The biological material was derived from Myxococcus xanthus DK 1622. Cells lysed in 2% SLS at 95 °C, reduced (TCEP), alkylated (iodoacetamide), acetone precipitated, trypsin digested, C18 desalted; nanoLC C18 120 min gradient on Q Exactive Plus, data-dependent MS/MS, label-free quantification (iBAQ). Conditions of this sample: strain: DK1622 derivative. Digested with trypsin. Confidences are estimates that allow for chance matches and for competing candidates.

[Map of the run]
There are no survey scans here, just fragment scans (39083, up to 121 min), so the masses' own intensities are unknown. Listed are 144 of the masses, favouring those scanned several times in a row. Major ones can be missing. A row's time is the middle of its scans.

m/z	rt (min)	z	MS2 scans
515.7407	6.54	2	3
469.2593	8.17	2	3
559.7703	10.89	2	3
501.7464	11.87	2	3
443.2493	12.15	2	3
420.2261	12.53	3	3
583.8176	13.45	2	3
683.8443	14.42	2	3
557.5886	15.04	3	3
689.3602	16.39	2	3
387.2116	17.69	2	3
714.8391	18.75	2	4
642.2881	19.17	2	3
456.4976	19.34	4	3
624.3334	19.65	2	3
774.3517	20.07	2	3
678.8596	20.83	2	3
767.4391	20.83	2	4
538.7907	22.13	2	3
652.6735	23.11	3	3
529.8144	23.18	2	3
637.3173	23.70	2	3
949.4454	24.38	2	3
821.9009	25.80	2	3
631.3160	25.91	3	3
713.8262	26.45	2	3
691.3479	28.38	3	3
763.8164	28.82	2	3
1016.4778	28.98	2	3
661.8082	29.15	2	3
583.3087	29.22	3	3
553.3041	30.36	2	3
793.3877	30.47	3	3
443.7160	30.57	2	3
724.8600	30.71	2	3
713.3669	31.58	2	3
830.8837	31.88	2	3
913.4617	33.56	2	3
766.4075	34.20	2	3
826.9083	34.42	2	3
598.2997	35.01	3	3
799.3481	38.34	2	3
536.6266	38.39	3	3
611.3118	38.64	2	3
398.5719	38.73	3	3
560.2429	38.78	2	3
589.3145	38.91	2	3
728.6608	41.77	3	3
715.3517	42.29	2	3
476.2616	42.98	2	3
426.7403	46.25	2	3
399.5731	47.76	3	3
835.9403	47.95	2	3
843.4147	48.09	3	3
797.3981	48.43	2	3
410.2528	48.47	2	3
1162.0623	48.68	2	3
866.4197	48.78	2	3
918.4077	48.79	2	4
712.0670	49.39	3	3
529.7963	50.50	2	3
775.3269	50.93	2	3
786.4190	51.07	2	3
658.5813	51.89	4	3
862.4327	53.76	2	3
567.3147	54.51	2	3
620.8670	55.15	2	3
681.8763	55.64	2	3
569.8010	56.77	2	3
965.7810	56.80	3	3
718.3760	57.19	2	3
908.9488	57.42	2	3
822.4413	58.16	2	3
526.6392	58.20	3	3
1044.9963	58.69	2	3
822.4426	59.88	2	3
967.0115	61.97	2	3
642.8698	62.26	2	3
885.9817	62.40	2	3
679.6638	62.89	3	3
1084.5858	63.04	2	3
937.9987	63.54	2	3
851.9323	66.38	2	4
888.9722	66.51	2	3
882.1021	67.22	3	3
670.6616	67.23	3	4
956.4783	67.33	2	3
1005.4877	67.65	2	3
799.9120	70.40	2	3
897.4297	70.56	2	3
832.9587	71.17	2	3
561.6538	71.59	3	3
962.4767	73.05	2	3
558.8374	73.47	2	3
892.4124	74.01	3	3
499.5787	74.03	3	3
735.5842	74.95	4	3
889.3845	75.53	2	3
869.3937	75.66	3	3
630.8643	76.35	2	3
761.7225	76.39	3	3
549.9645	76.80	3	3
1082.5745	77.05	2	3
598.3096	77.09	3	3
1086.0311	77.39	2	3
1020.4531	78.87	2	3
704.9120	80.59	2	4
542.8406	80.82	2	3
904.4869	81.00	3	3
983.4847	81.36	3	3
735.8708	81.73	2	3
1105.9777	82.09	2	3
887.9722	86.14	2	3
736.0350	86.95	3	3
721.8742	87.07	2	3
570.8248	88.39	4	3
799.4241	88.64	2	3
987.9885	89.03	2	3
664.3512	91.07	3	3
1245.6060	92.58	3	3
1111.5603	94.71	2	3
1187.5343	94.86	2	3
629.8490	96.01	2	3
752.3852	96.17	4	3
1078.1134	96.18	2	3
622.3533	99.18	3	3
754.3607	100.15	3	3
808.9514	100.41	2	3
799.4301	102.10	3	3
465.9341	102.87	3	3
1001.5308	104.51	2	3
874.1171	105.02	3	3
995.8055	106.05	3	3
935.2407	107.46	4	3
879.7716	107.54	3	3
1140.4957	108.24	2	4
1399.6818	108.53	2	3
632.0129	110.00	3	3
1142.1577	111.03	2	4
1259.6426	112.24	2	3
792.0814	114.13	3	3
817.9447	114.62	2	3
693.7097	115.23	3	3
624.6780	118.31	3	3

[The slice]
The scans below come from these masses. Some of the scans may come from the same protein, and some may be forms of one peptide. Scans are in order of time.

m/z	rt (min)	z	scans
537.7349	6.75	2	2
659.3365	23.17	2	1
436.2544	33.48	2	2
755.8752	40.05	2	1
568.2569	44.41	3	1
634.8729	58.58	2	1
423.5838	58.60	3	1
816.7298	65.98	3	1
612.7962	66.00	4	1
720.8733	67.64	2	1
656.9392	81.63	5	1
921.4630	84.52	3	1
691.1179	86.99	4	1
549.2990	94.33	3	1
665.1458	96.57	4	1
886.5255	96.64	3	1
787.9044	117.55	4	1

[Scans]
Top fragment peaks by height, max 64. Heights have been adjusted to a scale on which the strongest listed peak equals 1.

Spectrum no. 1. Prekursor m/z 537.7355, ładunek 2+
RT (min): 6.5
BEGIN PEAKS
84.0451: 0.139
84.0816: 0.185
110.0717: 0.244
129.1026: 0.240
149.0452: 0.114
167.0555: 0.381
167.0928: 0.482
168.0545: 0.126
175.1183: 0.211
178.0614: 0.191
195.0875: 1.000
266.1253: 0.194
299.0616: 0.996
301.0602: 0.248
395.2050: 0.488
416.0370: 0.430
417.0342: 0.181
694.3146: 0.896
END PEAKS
Labelled peaks:
b2+	195.09
y6+	694.31
y3+	395.21
a2+	167.09
imm H	110.07
y1+	175.12
b3+	266.13
Best match: GHADPSDGYR [confident, 99%]
Protein: HIT domain protein (MXAN_6566, Q1CY35)

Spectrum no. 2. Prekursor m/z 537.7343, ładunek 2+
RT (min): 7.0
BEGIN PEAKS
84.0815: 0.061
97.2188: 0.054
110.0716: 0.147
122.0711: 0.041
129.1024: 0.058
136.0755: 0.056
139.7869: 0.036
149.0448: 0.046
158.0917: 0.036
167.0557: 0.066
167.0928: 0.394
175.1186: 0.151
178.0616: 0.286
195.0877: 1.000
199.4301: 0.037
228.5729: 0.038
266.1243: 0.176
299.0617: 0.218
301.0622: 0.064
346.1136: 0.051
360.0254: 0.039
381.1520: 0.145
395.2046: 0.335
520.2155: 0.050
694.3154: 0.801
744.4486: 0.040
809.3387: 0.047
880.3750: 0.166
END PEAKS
The same precursor as scan 1. Recurring here: that scan's b2+, b3+, y1+, y3+ and y6+.
Labelled peaks:
b2+	195.09
y6+	694.32
a2+	167.09
y3+	395.20
b3+	266.12
y8+	880.38
y1+	175.12
imm H	110.07
b4+	381.15
imm Y	136.08
y7+	809.34
y1-NH3+	158.09
Best match: GHADPSDGYR [confident, 99%]
Protein: HIT domain protein (MXAN_6566, Q1CY35)

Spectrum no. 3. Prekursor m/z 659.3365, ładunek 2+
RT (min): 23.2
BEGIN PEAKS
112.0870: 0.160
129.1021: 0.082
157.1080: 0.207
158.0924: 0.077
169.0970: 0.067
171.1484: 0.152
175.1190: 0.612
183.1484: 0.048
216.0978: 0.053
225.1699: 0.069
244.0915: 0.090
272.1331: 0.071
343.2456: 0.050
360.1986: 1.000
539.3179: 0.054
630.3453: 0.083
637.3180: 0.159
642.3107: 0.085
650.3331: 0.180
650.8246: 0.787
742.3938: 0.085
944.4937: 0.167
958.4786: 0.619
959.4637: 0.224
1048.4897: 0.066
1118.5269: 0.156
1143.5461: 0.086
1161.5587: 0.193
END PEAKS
Labelled peaks:
y3+	360.20
precursor-NH3++	650.82
b9+	958.48
y1+	175.12
y1-H2O+	157.11
y11+	1161.56
precursor-H2O++	650.33
imm R-NH3	112.09
b11+	1143.55
b7+	742.39
y1-NH3+	158.09
y2-NH3+	272.13
y10+	1048.49
a3+	343.25
Best match: RLTGAGWTDANR [fairly confident, 90%]
Protein: HAD-superfamily hydrolase, subfamily IA, variant 3 (MXAN_0877, Q1DDY5)

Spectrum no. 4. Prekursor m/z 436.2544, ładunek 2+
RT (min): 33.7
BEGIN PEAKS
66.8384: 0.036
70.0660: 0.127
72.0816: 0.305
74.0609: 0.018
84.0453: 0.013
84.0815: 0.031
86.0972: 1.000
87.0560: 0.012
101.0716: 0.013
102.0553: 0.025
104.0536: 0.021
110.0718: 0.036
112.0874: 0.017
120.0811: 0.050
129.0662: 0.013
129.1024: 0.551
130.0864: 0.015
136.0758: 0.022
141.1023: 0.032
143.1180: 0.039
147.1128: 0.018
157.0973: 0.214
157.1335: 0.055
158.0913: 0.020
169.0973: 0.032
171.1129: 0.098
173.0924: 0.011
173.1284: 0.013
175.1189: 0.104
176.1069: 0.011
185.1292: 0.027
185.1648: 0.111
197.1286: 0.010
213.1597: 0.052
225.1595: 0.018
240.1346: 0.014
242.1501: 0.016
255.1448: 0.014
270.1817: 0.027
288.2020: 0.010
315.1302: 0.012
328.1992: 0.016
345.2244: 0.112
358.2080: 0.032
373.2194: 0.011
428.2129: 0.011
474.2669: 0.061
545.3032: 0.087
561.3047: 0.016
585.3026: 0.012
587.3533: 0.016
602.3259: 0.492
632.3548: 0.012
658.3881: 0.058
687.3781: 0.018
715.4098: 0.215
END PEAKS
Labelled peaks:
imm L/I	86.10
a2+	129.10
y6+	602.33
imm V	72.08
y7+	715.41
b2+	157.10
y3+	345.22
VL-CO internal	185.16
y1+	175.12
LG internal	171.11
y5+	545.30
y4+	474.27
VL internal	213.16
LG-CO internal	143.12
y7++	358.21
b3+	270.18
imm E	102.06
y1-NH3+	158.09
imm R-NH3	112.09
LGA internal	242.15
y3-NH3+	328.20
imm E-H2O	84.05
GA-CO internal	101.07
GA internal	129.07
y6-NH3+	585.30
GAEG internal	315.13
y2+	288.20
Best match: GVLGAEGIR [confident, 99%]
Protein: HAD-superfamily hydrolase, subfamily IA, variant 3 (MXAN_0877, Q1DDY5)

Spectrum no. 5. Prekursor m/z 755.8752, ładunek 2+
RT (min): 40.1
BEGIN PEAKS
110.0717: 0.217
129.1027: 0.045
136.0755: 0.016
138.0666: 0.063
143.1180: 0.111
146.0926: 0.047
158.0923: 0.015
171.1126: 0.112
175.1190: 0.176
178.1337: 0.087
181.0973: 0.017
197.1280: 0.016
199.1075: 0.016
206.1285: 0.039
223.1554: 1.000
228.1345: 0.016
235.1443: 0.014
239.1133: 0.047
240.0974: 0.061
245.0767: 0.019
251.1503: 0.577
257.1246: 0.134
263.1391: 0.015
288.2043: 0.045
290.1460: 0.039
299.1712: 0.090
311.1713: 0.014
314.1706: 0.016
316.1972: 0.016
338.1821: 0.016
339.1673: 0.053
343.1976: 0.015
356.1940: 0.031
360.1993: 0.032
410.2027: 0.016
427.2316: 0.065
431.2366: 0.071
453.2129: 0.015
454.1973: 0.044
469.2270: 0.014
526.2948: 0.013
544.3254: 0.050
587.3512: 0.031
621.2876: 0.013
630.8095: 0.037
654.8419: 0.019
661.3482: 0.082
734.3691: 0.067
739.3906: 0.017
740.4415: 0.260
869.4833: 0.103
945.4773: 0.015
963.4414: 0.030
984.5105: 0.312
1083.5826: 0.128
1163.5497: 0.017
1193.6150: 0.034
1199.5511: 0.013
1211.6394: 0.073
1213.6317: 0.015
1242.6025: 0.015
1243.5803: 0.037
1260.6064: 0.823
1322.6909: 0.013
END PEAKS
Labelled peaks:
a2+	223.16
y11+	1260.61
b2+	251.15
imm H	110.07
y1+	175.12
b4-H2O+	431.24
y6+	734.37
y2+	290.15
y11++	630.81
y11-NH3+	1243.58
y8+	963.44
ED internal	245.08
PT-H2O internal	181.10
y10+	1163.55
PT internal	199.11
y11-H2O+	1242.60
y1-NH3+	158.09
y5+	621.29
Best match: HIPTVNDITTEDR [fairly confident, 90%]
Protein: HIT domain protein (MXAN_6566, Q1CY35)
Likely interfering peptide: AVQQVDEPVLANAR/2 at m/z 755.41, with b2+ 171.11, b3+ 299.17, y3+ 360.20, b4+ 427.23, b5+ 526.29, y7+ 740.44, y8+ 869.48, y9+ 984.51, y10+ 1083.58, y11+ 1211.64

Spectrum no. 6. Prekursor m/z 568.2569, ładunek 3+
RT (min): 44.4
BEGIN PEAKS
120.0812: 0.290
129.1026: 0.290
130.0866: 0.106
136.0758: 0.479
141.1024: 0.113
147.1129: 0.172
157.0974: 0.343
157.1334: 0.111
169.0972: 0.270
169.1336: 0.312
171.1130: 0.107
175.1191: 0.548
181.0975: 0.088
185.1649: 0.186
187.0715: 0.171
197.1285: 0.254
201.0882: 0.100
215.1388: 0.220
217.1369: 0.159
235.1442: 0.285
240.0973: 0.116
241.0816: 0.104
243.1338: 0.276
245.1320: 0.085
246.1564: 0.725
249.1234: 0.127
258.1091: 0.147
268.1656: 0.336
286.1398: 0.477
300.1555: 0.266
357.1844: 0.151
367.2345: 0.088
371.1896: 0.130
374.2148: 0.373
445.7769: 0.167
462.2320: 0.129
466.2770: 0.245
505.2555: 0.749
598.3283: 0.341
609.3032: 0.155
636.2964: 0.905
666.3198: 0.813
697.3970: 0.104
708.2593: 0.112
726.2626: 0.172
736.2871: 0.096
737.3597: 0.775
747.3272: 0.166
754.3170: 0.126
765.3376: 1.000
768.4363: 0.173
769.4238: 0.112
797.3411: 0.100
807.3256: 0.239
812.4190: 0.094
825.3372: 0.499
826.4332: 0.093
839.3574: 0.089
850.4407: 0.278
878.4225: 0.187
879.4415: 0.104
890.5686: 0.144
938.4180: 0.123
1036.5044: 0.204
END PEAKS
Labelled peaks: -
Best match: unassigned

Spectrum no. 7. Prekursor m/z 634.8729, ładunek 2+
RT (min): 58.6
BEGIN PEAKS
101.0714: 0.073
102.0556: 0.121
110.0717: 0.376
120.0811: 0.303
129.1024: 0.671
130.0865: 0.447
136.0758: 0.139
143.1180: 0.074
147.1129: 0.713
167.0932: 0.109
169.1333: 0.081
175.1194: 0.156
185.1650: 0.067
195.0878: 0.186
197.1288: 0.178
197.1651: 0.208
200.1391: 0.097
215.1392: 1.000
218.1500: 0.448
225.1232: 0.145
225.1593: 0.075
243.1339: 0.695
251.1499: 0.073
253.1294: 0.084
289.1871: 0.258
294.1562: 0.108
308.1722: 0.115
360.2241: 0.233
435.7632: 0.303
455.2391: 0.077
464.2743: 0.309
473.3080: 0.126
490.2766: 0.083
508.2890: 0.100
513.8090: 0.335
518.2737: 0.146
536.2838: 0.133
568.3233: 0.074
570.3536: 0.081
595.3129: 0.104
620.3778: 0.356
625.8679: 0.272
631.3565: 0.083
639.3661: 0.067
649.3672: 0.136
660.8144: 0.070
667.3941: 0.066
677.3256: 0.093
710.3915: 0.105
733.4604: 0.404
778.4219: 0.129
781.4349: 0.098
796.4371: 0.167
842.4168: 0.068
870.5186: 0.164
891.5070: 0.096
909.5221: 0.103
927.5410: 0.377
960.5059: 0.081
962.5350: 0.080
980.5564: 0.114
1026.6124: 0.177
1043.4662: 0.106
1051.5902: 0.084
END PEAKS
Labelled peaks:
a2+	215.14
y1+	147.11
b2+	243.13
y1-H2O+	129.10
y2+	218.15
y1-NH3+	130.09
y7+	733.46
y9+	927.54
imm H	110.07
y6+	620.38
y10++	513.81
y9++	464.27
imm F	120.08
y8++	435.76
precursor-H2O++	625.87
y3+	289.19
y4+	360.22
GH internal	195.09
y10+	1026.61
b7+	796.44
y8+	870.52
b5-H2O+	518.27
b2-H2O+	225.12
b6+	649.37
b5+	536.28
b7-H2O+	778.42
y5+	473.31
a1+	102.06
GHL internal	308.17
b9+	980.56
GH-CO internal	167.09
VGH internal	294.16
b8+	909.52
a5+	508.29
y2-H2O+	200.14
b8-H2O+	891.51
b10+	1051.59
b6-H2O+	631.36
y11++	570.35
GHLF internal	455.24
HL internal	251.15
Best match: ELVGHLFIAAAK [confident, 99%]
Protein: HIT domain protein (MXAN_6566, Q1CY35)

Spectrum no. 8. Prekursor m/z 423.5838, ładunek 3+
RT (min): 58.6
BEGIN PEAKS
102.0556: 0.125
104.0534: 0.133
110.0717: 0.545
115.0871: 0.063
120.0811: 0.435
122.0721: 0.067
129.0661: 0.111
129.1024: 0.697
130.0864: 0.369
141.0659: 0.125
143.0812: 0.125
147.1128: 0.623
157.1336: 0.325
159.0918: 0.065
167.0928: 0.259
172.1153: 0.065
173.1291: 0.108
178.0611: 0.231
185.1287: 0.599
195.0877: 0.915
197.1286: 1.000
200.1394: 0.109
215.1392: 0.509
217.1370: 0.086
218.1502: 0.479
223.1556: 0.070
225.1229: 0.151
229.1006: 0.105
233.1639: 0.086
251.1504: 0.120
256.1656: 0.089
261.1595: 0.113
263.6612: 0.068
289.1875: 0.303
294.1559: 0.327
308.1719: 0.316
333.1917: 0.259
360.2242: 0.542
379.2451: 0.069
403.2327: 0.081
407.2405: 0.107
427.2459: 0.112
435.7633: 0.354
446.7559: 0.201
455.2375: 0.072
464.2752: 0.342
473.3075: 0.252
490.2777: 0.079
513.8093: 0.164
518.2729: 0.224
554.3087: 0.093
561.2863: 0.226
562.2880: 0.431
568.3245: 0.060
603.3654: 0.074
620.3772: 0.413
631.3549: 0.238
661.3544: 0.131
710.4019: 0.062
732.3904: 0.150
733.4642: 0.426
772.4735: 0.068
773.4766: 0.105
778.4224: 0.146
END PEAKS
Same neutral mass as scan 7, at another charge and at about the same time. The peaks in common include scan 7's y3+, y4+, y5+, y6+, y7+, y8++, y9++ and y10++.
Labelled peaks:
GH internal	195.09
y1-H2O+	129.10
y1+	147.11
IA internal	185.13
imm H	110.07
y4+	360.22
a2+	215.14
y2+	218.15
imm F	120.08
y7+	733.46
y6+	620.38
y1-NH3+	130.09
y8++	435.76
y9++	464.28
VGH internal	294.16
IA-CO internal	157.13
GHL internal	308.17
y3+	289.19
GH-CO internal	167.09
y5+	473.31
b6-H2O+	631.35
b5-H2O+	518.27
y10++	513.81
b2-H2O+	225.12
b7-H2O+	778.42
a1+	102.06
AA internal	143.08
HL internal	251.15
LF internal	261.16
y8-NH3++	427.25
y2-H2O+	200.14
LVGH internal	407.24
IAA internal	256.17
LF-CO internal	233.16
FIAA internal	403.23
GHLF internal	455.24
HL-CO internal	223.16
AA-CO internal	115.09
Best match: ELVGHLFIAAAK [confident, 99%]
Protein: HIT domain protein (MXAN_6566, Q1CY35)

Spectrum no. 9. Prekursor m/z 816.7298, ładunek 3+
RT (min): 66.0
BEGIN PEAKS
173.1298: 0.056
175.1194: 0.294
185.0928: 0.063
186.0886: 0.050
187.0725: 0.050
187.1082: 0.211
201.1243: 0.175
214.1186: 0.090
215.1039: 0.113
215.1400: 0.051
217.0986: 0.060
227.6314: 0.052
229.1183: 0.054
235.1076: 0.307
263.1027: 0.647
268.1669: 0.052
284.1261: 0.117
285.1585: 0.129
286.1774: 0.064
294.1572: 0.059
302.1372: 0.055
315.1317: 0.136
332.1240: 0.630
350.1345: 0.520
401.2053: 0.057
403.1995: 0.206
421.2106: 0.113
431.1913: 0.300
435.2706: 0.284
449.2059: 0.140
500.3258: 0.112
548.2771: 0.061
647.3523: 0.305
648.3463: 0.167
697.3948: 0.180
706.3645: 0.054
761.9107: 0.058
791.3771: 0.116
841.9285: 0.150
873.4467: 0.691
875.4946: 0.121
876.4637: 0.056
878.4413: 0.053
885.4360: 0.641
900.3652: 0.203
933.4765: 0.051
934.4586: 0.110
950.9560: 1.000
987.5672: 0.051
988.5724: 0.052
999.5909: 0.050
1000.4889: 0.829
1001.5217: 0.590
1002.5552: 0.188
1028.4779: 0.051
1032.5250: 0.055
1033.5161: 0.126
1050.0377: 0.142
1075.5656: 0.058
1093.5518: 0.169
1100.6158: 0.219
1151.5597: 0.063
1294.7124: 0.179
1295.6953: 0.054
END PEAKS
Labelled peaks:
y16++	950.96
y17++	1000.49
y7+	873.45
b2+	263.10
y15++	885.44
b3-H2O+	332.12
y8+	1001.52
b3+	350.13
a2+	235.11
y5+	647.35
b4-H2O+	431.19
y1+	175.12
y3+	435.27
y9+	1100.62
SV internal	187.11
y12++	697.39
y11+	1294.71
EV-CO internal	201.12
y19++	1093.55
y14++	841.93
y18++	1050.04
b4+	449.21
DSV-H2O internal	284.13
a4+	421.21
SVV internal	286.18
b5+	548.28
VGH internal	294.16
y13++	761.91
DSVV internal	401.21
DSV internal	302.14
EV internal	229.12
SVV-H2O internal	268.17
Best match: FDSVVMSC(+57.02)EVGHVKPEPDIFR [confident, 99%]
Protein: HAD-superfamily hydrolase, subfamily IA, variant 3 (MXAN_0877, Q1DDY5)

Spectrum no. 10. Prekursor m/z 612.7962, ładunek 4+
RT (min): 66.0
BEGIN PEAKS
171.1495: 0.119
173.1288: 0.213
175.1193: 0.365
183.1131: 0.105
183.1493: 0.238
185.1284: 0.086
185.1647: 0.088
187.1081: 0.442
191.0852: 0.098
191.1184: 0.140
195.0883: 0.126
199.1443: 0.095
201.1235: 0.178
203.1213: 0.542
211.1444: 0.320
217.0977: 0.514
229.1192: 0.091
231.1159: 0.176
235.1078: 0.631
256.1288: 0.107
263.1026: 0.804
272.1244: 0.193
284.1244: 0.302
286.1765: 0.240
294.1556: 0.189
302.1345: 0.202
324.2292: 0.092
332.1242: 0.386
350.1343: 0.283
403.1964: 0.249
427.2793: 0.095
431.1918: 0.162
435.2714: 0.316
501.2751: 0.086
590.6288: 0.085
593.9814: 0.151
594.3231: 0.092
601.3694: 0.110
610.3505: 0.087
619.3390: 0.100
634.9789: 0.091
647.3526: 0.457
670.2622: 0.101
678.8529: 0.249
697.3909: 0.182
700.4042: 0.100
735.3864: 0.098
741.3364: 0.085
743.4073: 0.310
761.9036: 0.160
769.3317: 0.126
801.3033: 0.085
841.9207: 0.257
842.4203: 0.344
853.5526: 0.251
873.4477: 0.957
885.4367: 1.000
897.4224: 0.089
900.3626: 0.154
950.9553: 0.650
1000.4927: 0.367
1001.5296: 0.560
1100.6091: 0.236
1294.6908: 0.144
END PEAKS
The same neutral mass as scan 9, at another charge and at about the same time. The peaks in common include scan 9's y9+, y11+, y12++, y13++, y14++, y15++, y16++ and y17++.
Labelled peaks:
y15++	885.44
y7+	873.45
b2+	263.10
y16++	950.96
a2+	235.11
VM-CO internal	203.12
y5+	647.35
SV internal	187.11
b3-H2O+	332.12
y17++	1000.49
y1+	175.12
y14++ 13C	842.42
y3+	435.27
DSV-H2O internal	284.12
b3+	350.13
y14++	841.92
SVV internal	286.18
y9+	1100.61
DSV internal	302.13
VGH internal	294.16
y12++	697.39
EV-CO internal	201.12
VM internal	231.12
b4-H2O+	431.19
y13++	761.90
y11+	1294.69
GH internal	195.09
VV-CO internal	171.15
y10++	619.34
VV internal	199.14
EV internal	229.12
y8++	501.28
y15+++	590.63
Best match: FDSVVMSC(+57.02)EVGHVKPEPDIFR [confident, 99%]
Protein: HAD-superfamily hydrolase, subfamily IA, variant 3 (MXAN_0877, Q1DDY5)

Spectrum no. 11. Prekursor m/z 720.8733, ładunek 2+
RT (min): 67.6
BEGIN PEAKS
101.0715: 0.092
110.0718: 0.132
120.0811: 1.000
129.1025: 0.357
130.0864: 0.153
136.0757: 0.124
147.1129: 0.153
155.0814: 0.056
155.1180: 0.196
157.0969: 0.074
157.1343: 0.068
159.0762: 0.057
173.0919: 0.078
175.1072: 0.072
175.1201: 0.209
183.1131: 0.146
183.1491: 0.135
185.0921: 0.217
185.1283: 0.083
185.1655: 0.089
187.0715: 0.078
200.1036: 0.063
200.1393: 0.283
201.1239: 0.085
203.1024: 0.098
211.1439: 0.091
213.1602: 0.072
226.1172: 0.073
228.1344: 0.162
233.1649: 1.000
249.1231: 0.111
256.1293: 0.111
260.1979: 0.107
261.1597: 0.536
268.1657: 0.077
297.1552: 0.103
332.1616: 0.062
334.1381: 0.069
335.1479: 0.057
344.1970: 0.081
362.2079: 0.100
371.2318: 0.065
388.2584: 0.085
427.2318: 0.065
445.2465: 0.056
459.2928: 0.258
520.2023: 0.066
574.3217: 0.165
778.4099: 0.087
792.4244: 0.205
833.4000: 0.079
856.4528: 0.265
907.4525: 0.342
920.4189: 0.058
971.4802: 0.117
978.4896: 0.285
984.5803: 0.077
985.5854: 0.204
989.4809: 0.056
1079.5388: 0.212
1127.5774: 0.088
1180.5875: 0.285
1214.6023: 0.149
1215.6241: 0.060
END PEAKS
Labelled peaks:
a2+	233.16
imm F	120.08
b2+	261.16
y1-H2O+	129.10
y8+	907.45
y11+	1180.59
y9+	978.49
y4+	459.29
TT-H2O internal	185.09
y10+	1079.54
y7+	792.42
y5+	574.32
y1+	147.11
y1-NH3+	130.09
FT internal	249.12
y2+	260.20
b3+	362.21
TT internal	203.10
imm Q	101.07
y3+	388.26
b3-H2O+	344.20
AD internal	187.07
TA internal	173.09
TT-CO internal	175.11
DAF internal	334.14
y3-NH3+	371.23
AQ internal	200.10
AD-CO internal	159.08
b4-H2O+	445.25
TA-H2O internal	155.08
Best match: LFTTADAFDAQLK [confident, 99%]
Protein: HAD-superfamily hydrolase, subfamily IA, variant 3 (MXAN_0877, Q1DDY5)

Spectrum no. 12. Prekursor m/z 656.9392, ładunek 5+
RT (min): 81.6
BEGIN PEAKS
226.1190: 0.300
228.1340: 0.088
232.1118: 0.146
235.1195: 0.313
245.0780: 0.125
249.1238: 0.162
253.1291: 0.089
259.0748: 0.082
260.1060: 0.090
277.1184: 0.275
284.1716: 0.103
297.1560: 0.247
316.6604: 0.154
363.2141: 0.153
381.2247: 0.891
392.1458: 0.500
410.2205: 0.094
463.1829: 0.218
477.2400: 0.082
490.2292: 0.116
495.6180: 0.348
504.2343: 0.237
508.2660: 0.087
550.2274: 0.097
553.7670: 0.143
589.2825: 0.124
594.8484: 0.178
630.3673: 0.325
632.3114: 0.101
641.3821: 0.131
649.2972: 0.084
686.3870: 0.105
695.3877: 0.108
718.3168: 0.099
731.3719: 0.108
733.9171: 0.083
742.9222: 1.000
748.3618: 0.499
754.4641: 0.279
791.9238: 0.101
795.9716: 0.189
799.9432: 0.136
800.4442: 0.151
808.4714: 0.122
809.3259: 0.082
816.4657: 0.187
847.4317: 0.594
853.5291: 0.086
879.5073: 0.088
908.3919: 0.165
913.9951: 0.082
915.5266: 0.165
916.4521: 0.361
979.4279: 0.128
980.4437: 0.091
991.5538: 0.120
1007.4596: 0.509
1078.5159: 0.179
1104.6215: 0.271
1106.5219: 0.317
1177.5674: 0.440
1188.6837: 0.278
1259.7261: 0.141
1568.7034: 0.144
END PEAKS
Labelled peaks:
y13++	742.92
y3+	381.22
b7+	847.43
b8+	1007.46
FED internal	392.15
b6+	748.36
b10+	1177.57
y13+++	495.62
y11++	630.37
b9+	1106.52
PH internal	235.12
PQ internal	226.12
y6+	754.46
y10+	1188.68
FE internal	277.12
PQA internal	297.16
b8++	504.23
AFED internal	463.18
y10++	594.85
FE-CO internal	249.12
y3-H2O+	363.21
y14++ 13C	800.44
VC(+57.02)-CO internal	232.11
b13+	1568.70
b9++	553.77
y11+	1259.73
y14++	799.94
y5+	641.38
ED internal	245.08
b10++	589.28
PTHVLF internal	695.39
y2+	284.17
PQAPTH internal	632.31
YRDD internal	550.23
VC(+57.02) internal	260.11
IN internal	228.13
y7+	853.53
y13-H2O++	733.92
y16++	914.00
Best match: VVYRDDVC(+57.02)VAFEDINPQAPTHVLFIPHK as its M+1 isotope [confident, 99%]
Protein: HIT domain protein (MXAN_6566, Q1CY35)

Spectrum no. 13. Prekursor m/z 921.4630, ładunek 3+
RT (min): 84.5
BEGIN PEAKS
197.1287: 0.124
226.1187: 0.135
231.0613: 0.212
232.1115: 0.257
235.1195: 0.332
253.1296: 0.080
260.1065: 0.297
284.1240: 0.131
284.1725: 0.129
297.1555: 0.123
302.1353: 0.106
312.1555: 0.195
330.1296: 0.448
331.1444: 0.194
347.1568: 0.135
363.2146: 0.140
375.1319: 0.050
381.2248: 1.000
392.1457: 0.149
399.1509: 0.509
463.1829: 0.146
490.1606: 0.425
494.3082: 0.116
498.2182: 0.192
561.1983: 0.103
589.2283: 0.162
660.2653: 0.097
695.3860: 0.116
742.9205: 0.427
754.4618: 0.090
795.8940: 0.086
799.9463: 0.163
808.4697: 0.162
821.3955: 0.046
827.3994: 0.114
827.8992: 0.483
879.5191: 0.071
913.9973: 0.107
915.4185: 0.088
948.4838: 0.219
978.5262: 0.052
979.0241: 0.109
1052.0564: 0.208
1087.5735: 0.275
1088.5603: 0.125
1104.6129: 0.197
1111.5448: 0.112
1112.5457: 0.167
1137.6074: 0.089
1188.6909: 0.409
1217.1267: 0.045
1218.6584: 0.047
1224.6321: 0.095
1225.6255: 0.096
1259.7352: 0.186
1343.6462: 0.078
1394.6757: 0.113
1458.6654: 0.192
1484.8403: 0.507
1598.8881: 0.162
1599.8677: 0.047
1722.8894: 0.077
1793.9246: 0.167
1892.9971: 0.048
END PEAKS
Labelled peaks:
y3+	381.22
y13+	1484.84
b3+	330.13
y13++	742.92
b4+	490.16
y10+	1188.69
PH internal	235.12
VC(+57.02) internal	260.11
y19++	1087.57
VC(+57.02)-CO internal	232.11
b2+	231.06
y18++	1052.06
C(+57.02)VA internal	331.14
y11+	1259.74
y14++	799.95
b5+	589.23
y14+	1598.89
FED internal	392.15
AFED internal	463.18
y3-H2O+	363.21
PQ internal	226.12
y2+	284.17
PQA internal	297.16
y4+	494.31
PTHVLF internal	695.39
y17++ 13C	979.02
y16++	914.00
a3+	302.14
b6+	660.27
y6+	754.46
y17++	978.53
DVC(+57.02) internal	375.13
y21++	1217.13
Best match: DDVC(+57.02)VAFEDINPQAPTHVLFIPHK [confident, 99%]
Protein: HIT domain protein (MXAN_6566, Q1CY35)

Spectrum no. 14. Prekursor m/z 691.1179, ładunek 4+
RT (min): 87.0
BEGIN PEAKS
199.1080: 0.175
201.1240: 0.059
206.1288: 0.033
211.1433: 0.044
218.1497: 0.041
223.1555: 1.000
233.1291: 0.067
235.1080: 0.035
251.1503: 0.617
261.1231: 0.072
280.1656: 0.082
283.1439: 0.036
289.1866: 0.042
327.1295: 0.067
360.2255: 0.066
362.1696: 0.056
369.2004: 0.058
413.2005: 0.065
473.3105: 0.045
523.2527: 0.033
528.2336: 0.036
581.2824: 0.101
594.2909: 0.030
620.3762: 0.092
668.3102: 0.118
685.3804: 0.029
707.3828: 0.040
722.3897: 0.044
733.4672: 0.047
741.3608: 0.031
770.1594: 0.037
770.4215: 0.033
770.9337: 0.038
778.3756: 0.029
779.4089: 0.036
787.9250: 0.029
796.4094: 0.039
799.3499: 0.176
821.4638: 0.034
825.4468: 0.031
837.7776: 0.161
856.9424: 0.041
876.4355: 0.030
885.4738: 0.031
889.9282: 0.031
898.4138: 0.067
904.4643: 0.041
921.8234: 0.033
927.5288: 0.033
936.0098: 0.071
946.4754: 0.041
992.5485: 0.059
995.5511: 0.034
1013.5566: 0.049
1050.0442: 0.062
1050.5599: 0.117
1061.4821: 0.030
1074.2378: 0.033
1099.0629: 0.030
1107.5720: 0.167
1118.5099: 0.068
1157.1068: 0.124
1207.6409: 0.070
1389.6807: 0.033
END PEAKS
Relative to scan 7, the neutral mass is about 1492.71 Da heavier. Shared peaks include scan 7's y2+, y3+, y4+, y5+, y6+, y7+ and y9+.
Labelled peaks:
a2+	223.16
b2+	251.15
PT internal	199.11
y20++	1107.57
y23+++	837.78
y21++	1157.11
y6+	620.38
y17++	936.01
y22++	1207.64
y4+	360.23
PTVN(+0.98) internal	413.20
y19++	1050.04
y18++	992.55
y2-NH3+	201.12
y7+	733.47
y5+	473.31
IP internal	211.14
y3+	289.19
y2+	218.15
b17++	946.48
PTVN(+0.98)D internal	528.23
y14++	770.42
y9+	927.53
y16++	885.47
y20-NH3++	1099.06
b7+	778.38
Best match: HIPTVN(+0.98)DITTEDRELVGHLFIAAAK [fairly confident, 95%]
Protein: HIT domain protein (MXAN_6566, Q1CY35)

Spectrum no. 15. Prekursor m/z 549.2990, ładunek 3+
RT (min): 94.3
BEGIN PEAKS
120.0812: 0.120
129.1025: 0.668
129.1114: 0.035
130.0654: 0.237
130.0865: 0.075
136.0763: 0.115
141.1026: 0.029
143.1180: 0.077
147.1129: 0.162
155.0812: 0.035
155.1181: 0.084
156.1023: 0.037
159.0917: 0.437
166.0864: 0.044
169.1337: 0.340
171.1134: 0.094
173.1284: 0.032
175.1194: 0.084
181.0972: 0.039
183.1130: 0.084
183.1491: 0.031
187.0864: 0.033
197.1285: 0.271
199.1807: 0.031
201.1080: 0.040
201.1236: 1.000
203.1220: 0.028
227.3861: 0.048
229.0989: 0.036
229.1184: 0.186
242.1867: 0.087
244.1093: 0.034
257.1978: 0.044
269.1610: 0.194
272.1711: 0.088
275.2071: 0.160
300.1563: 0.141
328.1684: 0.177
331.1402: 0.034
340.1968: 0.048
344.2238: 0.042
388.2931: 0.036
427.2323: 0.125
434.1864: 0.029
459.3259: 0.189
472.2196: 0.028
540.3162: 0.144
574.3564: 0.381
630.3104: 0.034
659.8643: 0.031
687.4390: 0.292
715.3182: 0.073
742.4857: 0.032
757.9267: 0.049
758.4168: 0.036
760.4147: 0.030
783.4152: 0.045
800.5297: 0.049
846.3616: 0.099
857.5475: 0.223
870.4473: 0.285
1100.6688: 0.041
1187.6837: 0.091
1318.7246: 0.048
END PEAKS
Labelled peaks:
y1-H2O+	129.10
imm W	159.09
y5+	574.36
y6+	687.44
y8+	857.55
y4+	459.33
b3+	328.17
y1+	147.11
y2+	275.21
LDA internal	300.16
b8+	846.36
y11+	1187.68
y1-NH3+	130.09
y7+	800.53
y14++	757.93
y12+	1318.72
y2-H2O+	257.20
y6++	344.22
a2+	201.11
y3+	388.29
b2+	229.10
SGW internal	331.14
y12++	659.86
PVMSG internal	472.22
Best match: MPVMSGWGLLDALKK [confident, 99%]
Protein: Response regulator (MXAN_1378, Q1DCI8)
Likely interfering peptide: DISGWISAHL/2 at m/z 549.78, with b2+ 229.12, y2+ 269.16, y3+ 340.20, y4+ 427.23, y5+ 540.32, y7+ 783.42, y8+ 870.45

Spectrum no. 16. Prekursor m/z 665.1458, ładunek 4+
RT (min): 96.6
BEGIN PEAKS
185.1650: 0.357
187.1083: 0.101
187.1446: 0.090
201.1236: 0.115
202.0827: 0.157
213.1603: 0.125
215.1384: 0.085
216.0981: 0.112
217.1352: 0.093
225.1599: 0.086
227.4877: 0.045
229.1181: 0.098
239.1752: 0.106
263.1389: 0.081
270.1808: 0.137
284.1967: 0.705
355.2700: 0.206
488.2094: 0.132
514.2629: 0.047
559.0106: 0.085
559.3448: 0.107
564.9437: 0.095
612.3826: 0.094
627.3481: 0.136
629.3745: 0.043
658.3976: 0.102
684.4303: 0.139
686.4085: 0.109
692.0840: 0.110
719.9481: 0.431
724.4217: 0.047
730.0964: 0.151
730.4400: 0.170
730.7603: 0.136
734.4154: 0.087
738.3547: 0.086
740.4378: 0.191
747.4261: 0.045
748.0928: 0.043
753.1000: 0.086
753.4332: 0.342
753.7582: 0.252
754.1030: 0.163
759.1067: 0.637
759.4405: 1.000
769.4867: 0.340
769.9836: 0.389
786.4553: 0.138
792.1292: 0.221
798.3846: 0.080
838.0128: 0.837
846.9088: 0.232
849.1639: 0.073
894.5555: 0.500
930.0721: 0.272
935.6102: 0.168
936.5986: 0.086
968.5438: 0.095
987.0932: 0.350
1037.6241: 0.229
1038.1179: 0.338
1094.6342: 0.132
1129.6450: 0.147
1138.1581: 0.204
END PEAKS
Labelled peaks:
y20+++ 13C	759.44
y14++	838.01
b3+	284.20
y20+++	759.11
y15++	894.56
y12++	719.95
y13++ 13C	769.98
LV-CO internal	185.17
y17++	987.09
y13++	769.49
y18++ 13C	1038.12
y16++	930.07
y18++	1037.62
y21+++	792.13
y20++	1138.16
y8+	935.61
SN internal	202.08
y19+++	730.10
y20-NH3++	1129.65
y11++	684.43
GLV internal	270.18
y19++	1094.63
LV internal	213.16
NT internal	216.10
y18+++	692.08
y14+++ 13C	559.34
y17+++	658.40
VS internal	187.11
y5+	612.38
y14+++	559.01
Best match: LGLVSNTNALHVAYLRPLLPVLQR [confident, 99%]
Protein: HAD-superfamily hydrolase, subfamily IA, variant 3 (MXAN_0877, Q1DDY5)

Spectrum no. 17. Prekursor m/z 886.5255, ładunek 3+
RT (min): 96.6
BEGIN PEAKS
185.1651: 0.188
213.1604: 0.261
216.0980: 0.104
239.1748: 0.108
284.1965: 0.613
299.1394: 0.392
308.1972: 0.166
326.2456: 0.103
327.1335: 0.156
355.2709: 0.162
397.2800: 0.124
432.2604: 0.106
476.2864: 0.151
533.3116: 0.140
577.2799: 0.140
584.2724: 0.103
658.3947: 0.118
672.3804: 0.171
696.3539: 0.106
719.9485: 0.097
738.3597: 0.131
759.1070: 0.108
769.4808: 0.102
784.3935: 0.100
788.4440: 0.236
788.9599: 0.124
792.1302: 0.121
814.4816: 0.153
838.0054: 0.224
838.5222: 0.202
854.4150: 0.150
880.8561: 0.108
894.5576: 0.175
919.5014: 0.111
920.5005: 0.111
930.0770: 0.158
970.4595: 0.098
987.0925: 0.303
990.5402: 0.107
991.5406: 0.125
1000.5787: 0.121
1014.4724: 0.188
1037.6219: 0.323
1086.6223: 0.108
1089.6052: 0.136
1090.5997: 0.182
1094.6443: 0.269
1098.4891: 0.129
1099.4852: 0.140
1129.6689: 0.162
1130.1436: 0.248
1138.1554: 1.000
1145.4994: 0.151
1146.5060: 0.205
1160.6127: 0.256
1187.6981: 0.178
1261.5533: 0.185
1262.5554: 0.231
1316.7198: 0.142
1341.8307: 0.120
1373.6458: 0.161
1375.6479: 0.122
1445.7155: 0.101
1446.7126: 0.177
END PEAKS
Same neutral mass as scan 16, in a different charge state and at about the same time. The peaks in common include scan 16's y14++, y15++, y16++, y17++, y18++, y19++, y20++ and y21+++.
Labelled peaks:
y20++	1138.16
b3+	284.20
y18++	1037.62
y17++	987.09
y19++	1094.64
y14++	838.01
y21++	1187.70
y15++	894.56
y16++	930.08
y21+++	792.13
precursor-NH3+++	880.86
y13++	769.48
y12++	719.95
Best match: LGLVSNTNALHVAYLRPLLPVLQR [fairly confident, 90%]
Protein: HAD-superfamily hydrolase, subfamily IA, variant 3 (MXAN_0877, Q1DDY5)

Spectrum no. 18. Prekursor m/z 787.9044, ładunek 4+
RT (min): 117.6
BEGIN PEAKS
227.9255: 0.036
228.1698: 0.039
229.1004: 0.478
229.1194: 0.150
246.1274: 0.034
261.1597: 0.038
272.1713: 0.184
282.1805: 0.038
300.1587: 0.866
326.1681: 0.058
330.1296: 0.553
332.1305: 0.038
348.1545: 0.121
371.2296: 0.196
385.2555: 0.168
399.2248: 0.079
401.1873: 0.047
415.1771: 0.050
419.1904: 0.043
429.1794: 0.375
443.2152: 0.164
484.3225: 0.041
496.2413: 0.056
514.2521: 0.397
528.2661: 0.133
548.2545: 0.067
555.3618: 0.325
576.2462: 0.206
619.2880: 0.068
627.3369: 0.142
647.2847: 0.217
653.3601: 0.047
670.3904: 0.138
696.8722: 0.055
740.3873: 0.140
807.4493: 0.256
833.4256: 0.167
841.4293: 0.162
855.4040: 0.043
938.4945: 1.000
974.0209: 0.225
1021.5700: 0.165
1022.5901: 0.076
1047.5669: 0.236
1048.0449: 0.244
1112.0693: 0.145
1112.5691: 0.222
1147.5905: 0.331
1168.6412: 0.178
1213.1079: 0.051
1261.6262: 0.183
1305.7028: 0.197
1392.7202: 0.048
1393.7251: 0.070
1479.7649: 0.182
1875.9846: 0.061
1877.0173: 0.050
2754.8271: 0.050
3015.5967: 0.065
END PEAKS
Labelled peaks:
y16++	938.49
b3+	300.16
DVD internal	330.13
PM internal	229.10
b5+	514.25
PMAE internal	429.18
y20++	1147.59
y5+	555.36
y7+	807.45
y18++	1047.57
y17++	974.02
y19++ 13C	1112.57
PMAEFA internal	647.28
PMAEF internal	576.25
y11+	1305.70
a4+	371.23
y2+	272.17
y22++	1261.63
y13+	1479.76
y10+	1168.64
y3+	385.26
y14++	833.43
y9+	1021.57
LDVD internal	443.22
y22+++	841.43
LD internal	229.12
y19++	1112.07
b6+	627.34
y13++	740.39
y6+	670.39
AEF internal	348.15
b4+	399.22
y12+ 13C	1393.73
y16+	1875.98
DLP internal	326.17
b5-H2O+	496.24
y12++	696.87
y21++	1213.11
y12+	1392.72
y11++	653.36
AEFA internal	419.19
y4+	484.32
APL internal	282.18
Best match: ALDVDLPMAEFAPLWSSHFTLHDAVLPR [confident, 99%]
Protein: HAD-superfamily hydrolase, subfamily IA, variant 3 (MXAN_0877, Q1DDY5)

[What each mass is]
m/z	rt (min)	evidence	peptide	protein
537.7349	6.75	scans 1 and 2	GHADPSDGYR	HIT domain protein (Q1CY35)
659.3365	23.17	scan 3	RLTGAGWTDANR	HAD-superfamily hydrolase, subfamily IA, variant 3 (Q1DDY5)
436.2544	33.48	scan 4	GVLGAEGIR	HAD-superfamily hydrolase, subfamily IA, variant 3 (Q1DDY5)
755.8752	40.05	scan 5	HIPTVNDITTEDR	HIT domain protein (Q1CY35)
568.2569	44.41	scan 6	unassigned	-
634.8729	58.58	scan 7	ELVGHLFIAAAK	HIT domain protein (Q1CY35)
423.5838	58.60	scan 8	ELVGHLFIAAAK	HIT domain protein (Q1CY35)
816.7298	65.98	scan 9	FDSVVMSC(+57.02)EVGHVKPEPDIFR	HAD-superfamily hydrolase, subfamily IA, variant 3 (Q1DDY5)
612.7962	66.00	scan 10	FDSVVMSC(+57.02)EVGHVKPEPDIFR	HAD-superfamily hydrolase, subfamily IA, variant 3 (Q1DDY5)
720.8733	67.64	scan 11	LFTTADAFDAQLK	HAD-superfamily hydrolase, subfamily IA, variant 3 (Q1DDY5)
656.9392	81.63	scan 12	VVYRDDVC(+57.02)VAFEDINPQAPTHVLFIPHK as its M+1 isotope	HIT domain protein (Q1CY35)
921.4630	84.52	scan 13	DDVC(+57.02)VAFEDINPQAPTHVLFIPHK	HIT domain protein (Q1CY35)
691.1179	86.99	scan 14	HIPTVN(+0.98)DITTEDRELVGHLFIAAAK	HIT domain protein (Q1CY35)
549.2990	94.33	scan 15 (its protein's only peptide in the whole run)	MPVMSGWGLLDALKK	Response regulator (Q1DCI8) (rests on one peptide)
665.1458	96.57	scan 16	LGLVSNTNALHVAYLRPLLPVLQR	HAD-superfamily hydrolase, subfamily IA, variant 3 (Q1DDY5)
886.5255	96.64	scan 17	LGLVSNTNALHVAYLRPLLPVLQR	HAD-superfamily hydrolase, subfamily IA, variant 3 (Q1DDY5)
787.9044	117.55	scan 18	ALDVDLPMAEFAPLWSSHFTLHDAVLPR	HAD-superfamily hydrolase, subfamily IA, variant 3 (Q1DDY5)

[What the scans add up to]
- Scans 1, 2, 5, 7, 8, 12, 13 and 14: 6 peptides of HIT domain protein (MXAN_6566, Q1CY35). These scans cover residues 18-70 and 76-85 of its 116 residues.
- Scans 3, 4, 9, 10, 11, 16, 17 and 18: 6 peptides of HAD-superfamily hydrolase, subfamily IA, variant 3 (MXAN_0877, Q1DDY5). These scans cover residues 41-61, 67-94, 104-148 and 183-195 of its 199 residues.